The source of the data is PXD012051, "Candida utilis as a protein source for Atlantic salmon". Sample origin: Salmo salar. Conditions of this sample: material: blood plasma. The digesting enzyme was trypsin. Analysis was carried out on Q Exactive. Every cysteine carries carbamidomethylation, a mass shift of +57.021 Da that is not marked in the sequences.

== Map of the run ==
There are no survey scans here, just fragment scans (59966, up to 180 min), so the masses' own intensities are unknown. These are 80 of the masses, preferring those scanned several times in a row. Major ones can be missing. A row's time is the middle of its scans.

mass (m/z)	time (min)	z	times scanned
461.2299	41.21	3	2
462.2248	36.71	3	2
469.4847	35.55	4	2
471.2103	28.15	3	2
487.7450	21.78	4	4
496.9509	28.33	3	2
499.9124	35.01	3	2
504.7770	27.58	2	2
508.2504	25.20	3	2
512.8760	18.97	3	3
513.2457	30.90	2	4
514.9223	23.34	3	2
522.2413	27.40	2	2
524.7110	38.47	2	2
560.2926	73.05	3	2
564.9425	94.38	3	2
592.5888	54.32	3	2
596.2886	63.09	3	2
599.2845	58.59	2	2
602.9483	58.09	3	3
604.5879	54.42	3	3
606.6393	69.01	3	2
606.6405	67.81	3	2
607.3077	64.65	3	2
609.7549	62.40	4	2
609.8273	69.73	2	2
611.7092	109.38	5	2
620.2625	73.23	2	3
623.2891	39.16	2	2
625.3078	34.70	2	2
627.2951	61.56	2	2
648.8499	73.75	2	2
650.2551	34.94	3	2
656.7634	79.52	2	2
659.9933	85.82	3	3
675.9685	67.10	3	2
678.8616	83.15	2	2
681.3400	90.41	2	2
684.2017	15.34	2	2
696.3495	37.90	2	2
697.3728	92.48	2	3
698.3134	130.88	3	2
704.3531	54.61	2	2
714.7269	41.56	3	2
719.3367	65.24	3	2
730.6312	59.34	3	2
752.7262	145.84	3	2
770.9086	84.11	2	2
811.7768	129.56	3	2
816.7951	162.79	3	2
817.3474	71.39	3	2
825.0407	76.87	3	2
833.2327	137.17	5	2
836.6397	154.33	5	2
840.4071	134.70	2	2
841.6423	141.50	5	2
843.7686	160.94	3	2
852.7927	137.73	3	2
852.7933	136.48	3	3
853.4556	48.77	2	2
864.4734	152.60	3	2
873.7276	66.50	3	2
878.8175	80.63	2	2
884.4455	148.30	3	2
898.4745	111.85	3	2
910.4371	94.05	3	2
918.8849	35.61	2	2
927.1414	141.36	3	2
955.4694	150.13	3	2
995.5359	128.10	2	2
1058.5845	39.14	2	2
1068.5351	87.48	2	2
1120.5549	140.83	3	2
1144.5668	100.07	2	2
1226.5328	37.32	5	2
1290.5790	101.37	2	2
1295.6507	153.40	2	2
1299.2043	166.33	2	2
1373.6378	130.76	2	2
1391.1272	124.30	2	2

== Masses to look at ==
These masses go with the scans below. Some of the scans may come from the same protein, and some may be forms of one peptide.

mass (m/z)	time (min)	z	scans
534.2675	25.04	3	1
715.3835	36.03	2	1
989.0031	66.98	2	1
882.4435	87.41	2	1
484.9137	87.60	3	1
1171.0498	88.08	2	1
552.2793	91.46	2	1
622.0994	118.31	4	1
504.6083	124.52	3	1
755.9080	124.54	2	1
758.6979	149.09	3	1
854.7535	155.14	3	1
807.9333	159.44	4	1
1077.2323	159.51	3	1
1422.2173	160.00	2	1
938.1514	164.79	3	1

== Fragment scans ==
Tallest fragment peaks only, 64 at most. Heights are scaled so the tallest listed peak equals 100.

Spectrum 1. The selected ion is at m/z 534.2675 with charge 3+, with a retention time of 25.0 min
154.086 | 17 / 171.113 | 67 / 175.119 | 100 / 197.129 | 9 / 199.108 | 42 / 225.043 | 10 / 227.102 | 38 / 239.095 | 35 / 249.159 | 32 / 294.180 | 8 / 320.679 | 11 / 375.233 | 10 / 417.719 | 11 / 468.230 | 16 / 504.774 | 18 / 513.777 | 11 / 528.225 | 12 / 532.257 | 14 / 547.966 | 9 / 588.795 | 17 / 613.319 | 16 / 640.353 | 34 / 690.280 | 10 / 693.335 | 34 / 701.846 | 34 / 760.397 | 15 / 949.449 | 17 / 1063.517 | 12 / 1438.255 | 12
What each peak is:
| m/z | ion |
|---|---|
| 175.119 | y1 |
| 375.233 | y3 |
| 640.353 | y5 |
| 320.679 | y5^2+ |
| 417.719 | y7^2+ |
| 949.449 | y8 |
| 1063.517 | y9 |
| 532.257 | y9^2+ |
| 588.795 | y10^2+ |
| 701.846 | y12^2+ |
| 468.230 | y12^3+ |
| 199.108 | b2 |
| 760.397 | y6-17 |
| 693.335 | y12-17^2+ |
| 171.113 | a2 |
| 227.102 | internal-PE |
Potential peptides:
#1 TPPEINN[Deamidated]GHHQSLR, 95%

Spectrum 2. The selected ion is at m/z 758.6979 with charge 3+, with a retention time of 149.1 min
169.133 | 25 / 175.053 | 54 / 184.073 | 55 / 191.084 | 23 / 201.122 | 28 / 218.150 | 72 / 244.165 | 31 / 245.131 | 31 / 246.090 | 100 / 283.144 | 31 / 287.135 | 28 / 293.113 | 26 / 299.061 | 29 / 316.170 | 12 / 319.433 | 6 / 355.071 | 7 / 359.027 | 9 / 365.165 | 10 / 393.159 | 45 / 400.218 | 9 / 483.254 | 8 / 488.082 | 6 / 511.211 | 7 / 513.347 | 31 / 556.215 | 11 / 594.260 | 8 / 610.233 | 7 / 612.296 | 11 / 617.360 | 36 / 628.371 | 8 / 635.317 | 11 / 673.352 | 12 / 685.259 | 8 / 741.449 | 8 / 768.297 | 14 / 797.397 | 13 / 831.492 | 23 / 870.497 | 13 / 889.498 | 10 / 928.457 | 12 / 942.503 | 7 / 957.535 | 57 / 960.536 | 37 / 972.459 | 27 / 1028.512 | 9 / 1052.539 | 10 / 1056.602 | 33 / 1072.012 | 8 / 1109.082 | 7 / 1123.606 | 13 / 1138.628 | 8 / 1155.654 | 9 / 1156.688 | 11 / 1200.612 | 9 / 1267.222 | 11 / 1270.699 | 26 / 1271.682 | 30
What each peak is:
| m/z | ion |
|---|---|
| 244.165 | y2 |
| 513.347 | y4 |
| 628.371 | y5 |
| 741.449 | y6 |
| 870.497 | y7 |
| 957.535 | y8 |
| 1056.602 | y9 |
| 1155.654 | y10 |
| 1270.699 | y11 |
| 797.397 | y13^2+ |
| 928.457 | y15^2+ |
| 1028.512 | y17^2+ |
| 1072.012 | y18^2+ |
| 1138.628 | y10-17 |
| 191.084 | a2 |
Potential peptides:
#1 MSISDFYCDVVSELDRLPK, 99%

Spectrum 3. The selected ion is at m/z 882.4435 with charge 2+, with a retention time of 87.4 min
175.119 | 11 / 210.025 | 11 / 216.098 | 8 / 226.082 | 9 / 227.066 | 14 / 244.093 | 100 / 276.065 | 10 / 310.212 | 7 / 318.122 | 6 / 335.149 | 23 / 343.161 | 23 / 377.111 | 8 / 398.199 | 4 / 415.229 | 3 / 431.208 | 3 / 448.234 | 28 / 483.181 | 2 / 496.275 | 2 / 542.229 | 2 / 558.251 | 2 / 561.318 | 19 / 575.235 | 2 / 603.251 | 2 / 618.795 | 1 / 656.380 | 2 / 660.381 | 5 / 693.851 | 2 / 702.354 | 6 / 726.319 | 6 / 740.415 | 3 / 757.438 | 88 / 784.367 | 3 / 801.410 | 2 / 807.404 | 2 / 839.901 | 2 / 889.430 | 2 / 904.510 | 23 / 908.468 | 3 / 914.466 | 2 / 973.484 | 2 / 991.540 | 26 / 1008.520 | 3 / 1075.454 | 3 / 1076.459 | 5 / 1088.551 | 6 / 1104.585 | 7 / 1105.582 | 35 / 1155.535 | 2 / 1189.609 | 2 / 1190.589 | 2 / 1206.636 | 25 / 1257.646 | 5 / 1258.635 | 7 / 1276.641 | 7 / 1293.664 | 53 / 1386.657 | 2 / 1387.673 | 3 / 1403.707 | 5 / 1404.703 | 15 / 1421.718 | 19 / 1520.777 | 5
What each peak is:
| m/z | ion |
|---|---|
| 175.119 | y1 |
| 335.149 | y2 |
| 448.234 | y3 |
| 561.318 | y4 |
| 660.381 | y5 |
| 757.438 | y6 |
| 904.510 | y7 |
| 991.540 | y8 |
| 496.275 | y8^2+ |
| 1105.582 | y9 |
| 1206.636 | y10 |
| 1293.664 | y11 |
| 1421.718 | y12 |
| 1520.777 | y13 |
| 244.093 | b2 |
| 343.161 | b3 |
| 558.251 | b5 |
| 318.122 | y2-17 |
| 431.208 | y3-17 |
| 740.415 | y6-17 |
| 1088.551 | y9-17 |
| 1189.609 | y10-17 |
| 1276.641 | y11-17 |
| 1403.707 | y12-18 |
| 1404.703 | y12-17 |
| 702.354 | y12-18^2+ |
| 226.082 | b2-18 |
| 227.066 | b2-17 |
| 216.098 | a2 |
| 310.212 | internal-PVI |
Potential peptides:
#1 DQVQSTNSFPVIICR, 99%

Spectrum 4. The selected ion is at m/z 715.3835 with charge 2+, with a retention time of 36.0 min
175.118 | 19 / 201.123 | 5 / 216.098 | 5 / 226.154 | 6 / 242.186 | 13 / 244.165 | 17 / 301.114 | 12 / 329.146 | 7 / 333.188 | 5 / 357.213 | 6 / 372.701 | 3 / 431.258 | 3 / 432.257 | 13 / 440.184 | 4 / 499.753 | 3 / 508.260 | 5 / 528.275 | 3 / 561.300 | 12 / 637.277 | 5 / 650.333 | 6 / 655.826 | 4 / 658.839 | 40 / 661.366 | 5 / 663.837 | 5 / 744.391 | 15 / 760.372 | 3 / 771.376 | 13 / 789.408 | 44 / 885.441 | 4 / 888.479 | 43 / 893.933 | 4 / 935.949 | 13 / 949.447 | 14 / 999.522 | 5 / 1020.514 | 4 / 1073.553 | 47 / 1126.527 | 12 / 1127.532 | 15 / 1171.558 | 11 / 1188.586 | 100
What each peak is:
| m/z | ion |
|---|---|
| 175.118 | y1 |
| 333.188 | y3 |
| 432.257 | y4 |
| 561.300 | y5 |
| 789.408 | y7 |
| 888.479 | y8 |
| 1073.553 | y10 |
| 1188.586 | y11 |
| 658.839 | y12^2+ |
| 242.186 | b2 |
| 357.213 | b3 |
| 499.753 | b9^2+ |
| 999.522 | y9-17 |
| 528.275 | y10-18^2+ |
| 1171.558 | y11-17 |
| 650.333 | y12-17^2+ |
| 301.114 | internal-DGQ |
Potential peptides:
#1 IKDGQVEVEVASR, 99%

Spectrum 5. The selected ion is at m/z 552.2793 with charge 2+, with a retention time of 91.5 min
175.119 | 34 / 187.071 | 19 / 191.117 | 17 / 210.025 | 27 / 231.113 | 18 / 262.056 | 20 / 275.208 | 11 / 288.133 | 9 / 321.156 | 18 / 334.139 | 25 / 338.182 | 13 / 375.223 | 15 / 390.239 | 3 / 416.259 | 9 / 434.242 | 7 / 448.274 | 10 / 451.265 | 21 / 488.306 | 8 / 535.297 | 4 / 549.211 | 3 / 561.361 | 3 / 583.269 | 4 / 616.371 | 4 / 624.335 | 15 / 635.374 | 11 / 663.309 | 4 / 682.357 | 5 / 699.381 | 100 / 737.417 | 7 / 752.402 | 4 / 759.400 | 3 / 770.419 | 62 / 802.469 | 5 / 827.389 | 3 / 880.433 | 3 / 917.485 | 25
What each peak is:
| m/z | ion |
|---|---|
| 175.119 | y1 |
| 338.182 | y2 |
| 451.265 | y3 |
| 699.381 | y5 |
| 770.419 | y6 |
| 917.485 | y7 |
| 187.071 | b2 |
| 334.139 | b3 |
| 321.156 | y2-17 |
| 434.242 | y3-17 |
| 682.357 | y5-17 |
| 752.402 | y6-18 |
Potential peptides:
#1 ADFAFTLYR, 99%

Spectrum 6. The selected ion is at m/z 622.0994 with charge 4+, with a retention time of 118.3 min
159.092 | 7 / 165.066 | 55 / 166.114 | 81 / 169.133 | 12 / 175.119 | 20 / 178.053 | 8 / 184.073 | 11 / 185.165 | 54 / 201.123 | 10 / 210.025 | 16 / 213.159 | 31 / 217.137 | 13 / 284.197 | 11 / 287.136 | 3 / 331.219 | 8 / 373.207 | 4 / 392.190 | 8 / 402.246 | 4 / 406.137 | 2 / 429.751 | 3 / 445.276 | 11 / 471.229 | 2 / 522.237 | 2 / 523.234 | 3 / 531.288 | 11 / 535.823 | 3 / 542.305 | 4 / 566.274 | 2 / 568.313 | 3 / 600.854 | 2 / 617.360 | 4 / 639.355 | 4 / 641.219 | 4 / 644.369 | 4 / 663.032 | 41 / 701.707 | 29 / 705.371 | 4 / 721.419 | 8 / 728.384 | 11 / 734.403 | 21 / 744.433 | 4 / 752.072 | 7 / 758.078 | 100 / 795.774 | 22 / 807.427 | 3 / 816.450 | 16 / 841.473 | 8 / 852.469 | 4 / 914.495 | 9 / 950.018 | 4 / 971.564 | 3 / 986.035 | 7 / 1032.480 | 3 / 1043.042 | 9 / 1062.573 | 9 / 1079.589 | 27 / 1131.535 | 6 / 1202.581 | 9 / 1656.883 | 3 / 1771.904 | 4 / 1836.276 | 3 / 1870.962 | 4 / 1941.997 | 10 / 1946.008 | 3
What each peak is:
| m/z | ion |
|---|---|
| 175.119 | y1 |
| 331.219 | y2 |
| 166.114 | y2^2+ |
| 373.207 | y5^2+ |
| 429.751 | y6^2+ |
| 535.823 | y8^2+ |
| 816.450 | y13^2+ |
| 639.355 | y16^3+ |
| 663.032 | y17^3+ |
| 734.403 | y19^3+ |
| 758.078 | y20^3+ |
| 795.774 | y21^3+ |
| 213.159 | b2 |
| 284.197 | b3 |
| 542.305 | y4-17 |
| 728.384 | y5-17 |
| 841.473 | y6-17 |
| 914.495 | y15-17^2+ |
| 950.018 | y16-17^2+ |
| 1043.042 | y18-17^2+ |
| 185.165 | a2 |
| 159.092 | W immonium |
Potential peptides:
#1 VLAVDAAGRPTFSEVLLWLDRR as its M+1 isotope, 99%

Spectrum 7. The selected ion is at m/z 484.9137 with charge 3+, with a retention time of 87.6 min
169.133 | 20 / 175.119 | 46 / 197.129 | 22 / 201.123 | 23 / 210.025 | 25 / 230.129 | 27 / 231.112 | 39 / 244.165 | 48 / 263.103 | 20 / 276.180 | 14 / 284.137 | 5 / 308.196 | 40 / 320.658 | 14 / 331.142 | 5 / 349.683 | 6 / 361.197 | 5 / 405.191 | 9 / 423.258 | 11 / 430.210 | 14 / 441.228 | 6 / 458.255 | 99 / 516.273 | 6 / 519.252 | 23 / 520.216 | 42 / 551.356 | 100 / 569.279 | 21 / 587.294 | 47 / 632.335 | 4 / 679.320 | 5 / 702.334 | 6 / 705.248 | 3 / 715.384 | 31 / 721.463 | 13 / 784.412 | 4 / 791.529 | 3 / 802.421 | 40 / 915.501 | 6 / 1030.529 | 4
What each peak is:
| m/z | ion |
|---|---|
| 175.119 | y1 |
| 361.197 | y2 |
| 458.255 | y3 |
| 587.294 | y4 |
| 715.384 | y5 |
| 802.421 | y6 |
| 915.501 | y7 |
| 1030.529 | y8 |
| 441.228 | y3-17 |
| 569.279 | y4-18 |
| 349.683 | y5-17^2+ |
| 784.412 | y6-18 |
| 405.191 | b3-18 |
| 520.216 | b4-18 |
| 201.123 | internal-LS |
| 263.103 | internal-FD |
| 284.137 | internal-PW |
Potential peptides:
#1 QFFDLSKEPWR, 99%

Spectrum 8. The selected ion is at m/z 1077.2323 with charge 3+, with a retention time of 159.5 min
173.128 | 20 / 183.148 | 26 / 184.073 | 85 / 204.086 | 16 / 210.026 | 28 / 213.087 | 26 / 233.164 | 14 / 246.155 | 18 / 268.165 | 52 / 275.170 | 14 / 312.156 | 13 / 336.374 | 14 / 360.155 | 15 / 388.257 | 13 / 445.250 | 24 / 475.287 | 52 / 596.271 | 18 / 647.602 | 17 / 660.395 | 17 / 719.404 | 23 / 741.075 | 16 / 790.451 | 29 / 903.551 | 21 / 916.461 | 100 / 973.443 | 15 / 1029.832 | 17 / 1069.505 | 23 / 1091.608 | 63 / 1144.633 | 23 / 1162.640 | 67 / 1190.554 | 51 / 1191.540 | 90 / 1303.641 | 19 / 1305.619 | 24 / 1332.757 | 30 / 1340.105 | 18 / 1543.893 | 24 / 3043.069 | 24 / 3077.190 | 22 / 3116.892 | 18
What each peak is:
| m/z | ion |
|---|---|
| 275.170 | y3 |
| 388.257 | y4 |
| 475.287 | y5 |
| 719.404 | y7 |
| 790.451 | y8 |
| 903.551 | y9 |
| 1091.608 | y11 |
| 1162.640 | y12 |
| 1332.757 | y14 |
| 1190.554 | b11 |
| 1303.641 | b12 |
| 1144.633 | y12-18 |
| 173.128 | a2 |
| 268.165 | internal-PLG |
| 445.250 | internal-MLSL |
Potential peptides:
#1 SLSKANTENMNIFFSPLGIATSLAMLSLGAK as its M+3 isotope, 55%
#2 SLSKANTENMN[Deamidated]IFFSPLGIATSLAMLSLGAK as its M+2 isotope, 15%
#3 SLSKAN[Deamidated]TENMNIFFSPLGIATSLAMLSLGAK as its M+2 isotope, 10%
#4 SLSKANTEN[Deamidated]MNIFFSPLGIATSLAMLSLGAK as its M+2 isotope, 10%

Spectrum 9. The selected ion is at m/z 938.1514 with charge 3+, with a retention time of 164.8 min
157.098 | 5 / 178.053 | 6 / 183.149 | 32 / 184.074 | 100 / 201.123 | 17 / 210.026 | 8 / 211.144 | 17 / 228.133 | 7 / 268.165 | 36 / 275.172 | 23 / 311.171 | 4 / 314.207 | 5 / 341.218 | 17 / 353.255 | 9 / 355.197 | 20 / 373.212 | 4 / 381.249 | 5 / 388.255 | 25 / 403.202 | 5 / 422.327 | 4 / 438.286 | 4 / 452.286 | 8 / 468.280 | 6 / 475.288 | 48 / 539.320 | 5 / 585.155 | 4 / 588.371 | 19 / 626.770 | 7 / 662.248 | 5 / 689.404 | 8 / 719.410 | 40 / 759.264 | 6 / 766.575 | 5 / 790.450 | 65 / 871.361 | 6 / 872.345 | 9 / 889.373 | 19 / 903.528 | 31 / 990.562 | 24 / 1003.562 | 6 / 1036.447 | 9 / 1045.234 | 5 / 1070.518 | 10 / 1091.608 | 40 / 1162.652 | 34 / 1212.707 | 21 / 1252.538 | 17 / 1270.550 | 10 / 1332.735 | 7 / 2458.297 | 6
What each peak is:
| m/z | ion |
|---|---|
| 275.172 | y3 |
| 388.255 | y4 |
| 475.288 | y5 |
| 588.371 | y6 |
| 719.410 | y7 |
| 790.450 | y8 |
| 903.528 | y9 |
| 990.562 | y10 |
| 1091.608 | y11 |
| 1162.652 | y12 |
| 1332.735 | y14 |
| 662.248 | b6 |
| 889.373 | b8 |
| 1036.447 | b9 |
| 1270.550 | b11 |
| 201.123 | y2-17 |
| 759.264 | b7-17 |
| 871.361 | b8-18 |
| 872.345 | b8-17 |
| 1252.538 | b11-18 |
| 183.149 | internal-PL-28 |
| 211.144 | internal-PL |
| 228.133 | internal-NI |
| 268.165 | internal-PLG |
| 314.207 | internal-LSL |
| 355.197 | internal-SPLG |
| 381.249 | internal-PLGI |
| 403.202 | internal-SLAM |
| 452.286 | internal-PLGIA |
Potential peptides:
#1 AN[Deamidated]TENMNIFFSPLGIATSLAMLSLGAK, 60%
#2 ANTEN[Deamidated]MNIFFSPLGIATSLAMLSLGAK, 35%

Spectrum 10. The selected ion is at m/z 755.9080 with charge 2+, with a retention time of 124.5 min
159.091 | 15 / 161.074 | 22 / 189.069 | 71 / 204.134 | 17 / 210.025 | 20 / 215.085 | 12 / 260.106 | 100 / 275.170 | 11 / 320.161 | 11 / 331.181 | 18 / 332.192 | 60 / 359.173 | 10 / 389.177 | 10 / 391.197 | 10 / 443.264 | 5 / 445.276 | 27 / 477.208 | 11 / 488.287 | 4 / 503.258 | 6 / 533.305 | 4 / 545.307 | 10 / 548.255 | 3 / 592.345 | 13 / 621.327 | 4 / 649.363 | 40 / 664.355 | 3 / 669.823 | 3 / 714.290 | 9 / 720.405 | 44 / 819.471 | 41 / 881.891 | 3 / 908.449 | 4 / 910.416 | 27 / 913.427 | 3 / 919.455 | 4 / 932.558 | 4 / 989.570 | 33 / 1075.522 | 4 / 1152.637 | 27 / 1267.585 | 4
What each peak is:
| m/z | ion |
|---|---|
| 204.134 | y2 |
| 275.170 | y3 |
| 332.192 | y4 |
| 445.276 | y5 |
| 592.345 | y6 |
| 649.363 | y7 |
| 720.405 | y8 |
| 819.471 | y9 |
| 932.558 | y10 |
| 989.570 | y11 |
| 1152.637 | y12 |
| 189.069 | b2 |
| 260.106 | b3 |
| 359.173 | b4 |
| 161.074 | a2 |
| 331.181 | a4 |
| 320.161 | internal-VYG |
| 391.197 | internal-AVYG |
Potential peptides:
#1 GMAVYGIVAGFIGAGK, 99%

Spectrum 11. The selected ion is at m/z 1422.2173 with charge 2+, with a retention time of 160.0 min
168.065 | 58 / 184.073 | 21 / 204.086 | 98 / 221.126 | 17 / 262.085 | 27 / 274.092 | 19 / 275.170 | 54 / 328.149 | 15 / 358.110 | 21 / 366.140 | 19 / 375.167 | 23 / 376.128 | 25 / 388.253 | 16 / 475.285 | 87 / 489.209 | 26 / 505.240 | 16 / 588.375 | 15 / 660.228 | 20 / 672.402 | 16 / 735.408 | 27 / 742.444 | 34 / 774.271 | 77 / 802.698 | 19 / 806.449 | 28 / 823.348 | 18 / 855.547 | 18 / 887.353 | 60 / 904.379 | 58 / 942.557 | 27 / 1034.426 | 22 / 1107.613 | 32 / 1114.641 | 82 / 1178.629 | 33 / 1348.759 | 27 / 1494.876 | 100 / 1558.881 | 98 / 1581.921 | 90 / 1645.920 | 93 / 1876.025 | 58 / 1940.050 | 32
What each peak is:
| m/z | ion |
|---|---|
| 275.170 | y3 |
| 388.253 | y4 |
| 475.285 | y5 |
| 588.375 | y6 |
| 735.408 | y7 |
| 806.449 | y8 |
| 1107.613 | y11 |
| 1178.629 | y12 |
| 1348.759 | y14 |
| 1558.881 | y16 |
| 1645.920 | y17 |
| 1940.050 | y19 |
| 904.379 | b8 |
| 742.444 | y8-64 |
| 942.557 | y10-64 |
| 1114.641 | y12-64 |
| 1494.876 | y16-64 |
| 1581.921 | y17-64 |
| 660.228 | b6-17 |
| 774.271 | b7-17 |
| 887.353 | b8-17 |
| 1034.426 | b9-17 |
| 262.085 | internal-NM[Oxidation] |
| 375.167 | internal-M[Oxidation]NI |
| 376.128 | internal-NM[Oxidation]N |
| 489.209 | internal-NM[Oxidation]NI |
Potential peptides:
#1 ANTENM[Oxidation]NIFFSPLGIATSLAM[Oxidation]LSLGAK, 90%

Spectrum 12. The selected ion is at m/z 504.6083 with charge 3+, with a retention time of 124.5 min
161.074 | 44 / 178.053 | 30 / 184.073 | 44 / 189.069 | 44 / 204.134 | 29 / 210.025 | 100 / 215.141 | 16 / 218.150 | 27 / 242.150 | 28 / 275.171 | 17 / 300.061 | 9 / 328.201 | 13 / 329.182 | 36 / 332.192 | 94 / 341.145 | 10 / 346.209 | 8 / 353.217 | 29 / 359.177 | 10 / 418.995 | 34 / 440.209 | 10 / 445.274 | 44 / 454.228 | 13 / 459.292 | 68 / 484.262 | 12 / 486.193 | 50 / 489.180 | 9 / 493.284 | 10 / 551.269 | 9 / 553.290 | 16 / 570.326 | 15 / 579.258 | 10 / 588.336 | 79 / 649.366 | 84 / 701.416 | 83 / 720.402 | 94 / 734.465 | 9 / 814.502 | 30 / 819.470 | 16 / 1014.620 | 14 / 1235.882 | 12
What each peak is:
| m/z | ion |
|---|---|
| 204.134 | y2 |
| 275.171 | y3 |
| 332.192 | y4 |
| 445.274 | y5 |
| 649.366 | y7 |
| 720.402 | y8 |
| 819.470 | y9 |
| 189.069 | b2 |
| 359.177 | b4 |
| 579.258 | b6 |
| 161.074 | a2 |
| 242.150 | internal-IGA |
Potential peptides:
#1 GMAVYGIVAGFIGAGK as its M+1 isotope, 99%

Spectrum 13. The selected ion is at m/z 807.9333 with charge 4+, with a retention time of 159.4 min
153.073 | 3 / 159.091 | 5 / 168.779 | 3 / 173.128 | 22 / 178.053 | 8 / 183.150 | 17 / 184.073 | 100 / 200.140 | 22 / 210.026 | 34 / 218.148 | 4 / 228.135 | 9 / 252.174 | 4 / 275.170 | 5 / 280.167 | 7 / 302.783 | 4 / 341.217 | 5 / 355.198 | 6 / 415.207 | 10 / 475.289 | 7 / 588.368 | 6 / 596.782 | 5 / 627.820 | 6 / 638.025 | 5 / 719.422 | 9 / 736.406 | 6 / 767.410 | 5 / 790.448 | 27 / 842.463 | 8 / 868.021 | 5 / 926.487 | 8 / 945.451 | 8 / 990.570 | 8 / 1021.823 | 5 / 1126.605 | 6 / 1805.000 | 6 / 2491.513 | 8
What each peak is:
| m/z | ion |
|---|---|
| 218.148 | y2 |
| 275.170 | y3 |
| 475.289 | y5 |
| 588.368 | y6 |
| 719.422 | y7 |
| 790.448 | y8 |
| 990.570 | y10 |
| 945.451 | b9 |
| 200.140 | y2-18 |
| 173.128 | a2 |
| 355.198 | internal-SPLG |
Potential peptides:
#1 SLSKANTENMNIFFSPLGIATSLAMLSLGAK as its M+2 isotope, 85%

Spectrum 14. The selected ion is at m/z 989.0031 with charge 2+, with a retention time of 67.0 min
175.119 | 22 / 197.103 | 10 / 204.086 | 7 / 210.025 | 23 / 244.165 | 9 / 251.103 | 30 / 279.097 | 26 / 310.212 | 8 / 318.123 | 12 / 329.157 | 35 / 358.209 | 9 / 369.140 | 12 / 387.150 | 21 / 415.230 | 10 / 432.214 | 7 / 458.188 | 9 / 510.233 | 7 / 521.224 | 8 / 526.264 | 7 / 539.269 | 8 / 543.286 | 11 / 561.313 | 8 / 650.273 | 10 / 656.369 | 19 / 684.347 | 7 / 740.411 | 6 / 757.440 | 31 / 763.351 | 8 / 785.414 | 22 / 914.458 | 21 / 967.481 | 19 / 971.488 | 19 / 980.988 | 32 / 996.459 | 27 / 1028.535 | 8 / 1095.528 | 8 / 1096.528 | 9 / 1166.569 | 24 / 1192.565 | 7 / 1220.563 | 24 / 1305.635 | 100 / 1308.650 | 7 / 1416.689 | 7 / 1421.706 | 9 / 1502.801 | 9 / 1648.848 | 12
Relative to scan 3, the neutral mass is about 213.12 Da heavier. Recurring here: scan 3's y1, y4, y6 and y12.
What each peak is:
| m/z | ion |
|---|---|
| 175.119 | y1 |
| 561.313 | y4 |
| 757.440 | y6 |
| 1421.706 | y12 |
| 1648.848 | y14 |
| 329.157 | b3 |
| 684.347 | b6 |
| 1220.563 | b11 |
| 1416.689 | b13 |
| 318.123 | y2-17 |
| 740.411 | y6-17 |
| 197.103 | b2-17 |
| 1192.565 | a11 |
| 310.212 | internal-PVI |
Potential peptides:
#1 GRDQVQSTNSFPVIICR, 90%

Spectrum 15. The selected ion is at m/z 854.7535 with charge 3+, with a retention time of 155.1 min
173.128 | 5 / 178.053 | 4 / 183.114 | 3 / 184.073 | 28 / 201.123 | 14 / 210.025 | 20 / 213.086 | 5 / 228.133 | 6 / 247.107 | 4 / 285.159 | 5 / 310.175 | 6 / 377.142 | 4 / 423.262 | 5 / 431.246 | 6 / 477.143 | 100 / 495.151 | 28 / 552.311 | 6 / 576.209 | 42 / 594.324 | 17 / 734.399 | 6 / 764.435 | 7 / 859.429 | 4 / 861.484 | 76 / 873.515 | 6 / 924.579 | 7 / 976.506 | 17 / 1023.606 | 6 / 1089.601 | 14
What each peak is:
| m/z | ion |
|---|---|
| 310.175 | y2 |
| 423.262 | y3 |
| 594.324 | y5 |
| 764.435 | y7 |
| 861.484 | y8 |
| 431.246 | y8^2+ |
| 976.506 | y9 |
| 1089.601 | y10 |
| 228.133 | internal-GIG |
| 285.159 | internal-IGN |
| 552.311 | internal-PGIGNI |
Potential peptides:
#1 CSYTVIGNSLDNFIDPGIGNIYK as its M+2 isotope, 85%

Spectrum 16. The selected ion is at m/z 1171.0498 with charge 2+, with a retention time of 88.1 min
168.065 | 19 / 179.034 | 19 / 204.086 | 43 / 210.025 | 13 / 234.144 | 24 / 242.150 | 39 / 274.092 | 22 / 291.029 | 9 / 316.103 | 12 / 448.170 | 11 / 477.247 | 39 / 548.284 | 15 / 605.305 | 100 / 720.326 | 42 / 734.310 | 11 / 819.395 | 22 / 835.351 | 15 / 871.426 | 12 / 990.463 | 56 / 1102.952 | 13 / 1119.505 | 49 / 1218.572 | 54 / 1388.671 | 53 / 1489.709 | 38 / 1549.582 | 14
What each peak is:
| m/z | ion |
|---|---|
| 234.144 | y2 |
| 477.247 | y4 |
| 548.284 | y5 |
| 605.305 | y6 |
| 720.326 | y7 |
| 819.395 | y8 |
| 990.463 | y10 |
| 1119.505 | y11 |
| 1218.572 | y12 |
| 1388.671 | y14 |
| 1489.709 | y15 |
| 242.150 | b2 |
| 835.351 | b8-17 |
Potential peptides:
#1 LQTSGSDYTGIVEGNVDGAGWSK, 99%

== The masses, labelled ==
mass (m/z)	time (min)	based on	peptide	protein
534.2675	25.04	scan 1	TPPEINN[Deamidated]GHHQSLR	Uncharacterized protein (A0ABM3CXL7)
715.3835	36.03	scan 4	IKDGQVEVEVASR	Uncharacterized protein (A0ABM3CXL7)
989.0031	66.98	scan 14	GRDQVQSTNSFPVIICR	Ribonuclease-like 3 (A0A1S3RS25)
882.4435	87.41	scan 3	DQVQSTNSFPVIICR	Ribonuclease-like 3 (A0A1S3RS25)
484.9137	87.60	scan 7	QFFDLSKEPWR	Uncharacterized protein (A0ABM3CXL7)
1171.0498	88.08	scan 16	LQTSGSDYTGIVEGNVDGAGWSK	Uncharacterized protein (A0ABM3CXL7)
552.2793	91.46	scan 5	ADFAFTLYR	Alpha-1-antitrypsin homolog (A0A1S3SAE4)
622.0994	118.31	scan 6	VLAVDAAGRPTFSEVLLWLDRR as its M+1 isotope	Uncharacterized protein (A0ABM3CXL7)
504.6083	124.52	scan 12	GMAVYGIVAGFIGAGK as its M+1 isotope	Uncharacterized protein (A0ABM3CXL7)
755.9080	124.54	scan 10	GMAVYGIVAGFIGAGK	Uncharacterized protein (A0ABM3CXL7)
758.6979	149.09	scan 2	MSISDFYCDVVSELDRLPK	Uncharacterized protein (A0ABM3CXL7)
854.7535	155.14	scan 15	CSYTVIGNSLDNFIDPGIGNIYK as its M+2 isotope	Uncharacterized protein (A0ABM3CXL7)
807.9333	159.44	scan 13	SLSKANTENMNIFFSPLGIATSLAMLSLGAK as its M+2 isotope	Alpha-1-antitrypsin homolog (A0A1S3SAE4)
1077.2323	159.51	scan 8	SLSKANTENMNIFFSPLGIATSLAMLSLGAK as its M+3 isotope (uncertain)	Alpha-1-antitrypsin homolog (A0A1S3SAE4)
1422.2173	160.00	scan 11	ANTENM[Oxidation]NIFFSPLGIATSLAM[Oxidation]LSLGAK	Alpha-1-antitrypsin homolog (A0A1S3SAE4)
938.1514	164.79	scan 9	AN[Deamidated]TENMNIFFSPLGIATSLAMLSLGAK (site uncertain)	Alpha-1-antitrypsin homolog (A0A1S3SAE4)

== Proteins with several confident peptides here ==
- Scans 1, 2, 4, 6, 7, 10, 12, 15 and 16: 8 peptides of Uncharacterized protein (LOC106570873, A0ABM3CXL7). These scans cover residues 338-350, 399-414, 567-585, 1245-1255, 1267-1289, 1992-2005, 2171-2193 and 2413-2434 of its 2626 residues.
- Scans 3 and 14: 2 peptides of Ribonuclease-like 3 (LOC106604501, A0A1S3RS25). These scans cover residues 90-106 of its 147 residues.
- Scans 5, 8, 9, 11 and 13: 3 peptides of Alpha-1-antitrypsin homolog (LOC106608112, A0A1S3SAE4). These scans cover residues 64-103 of its 426 residues.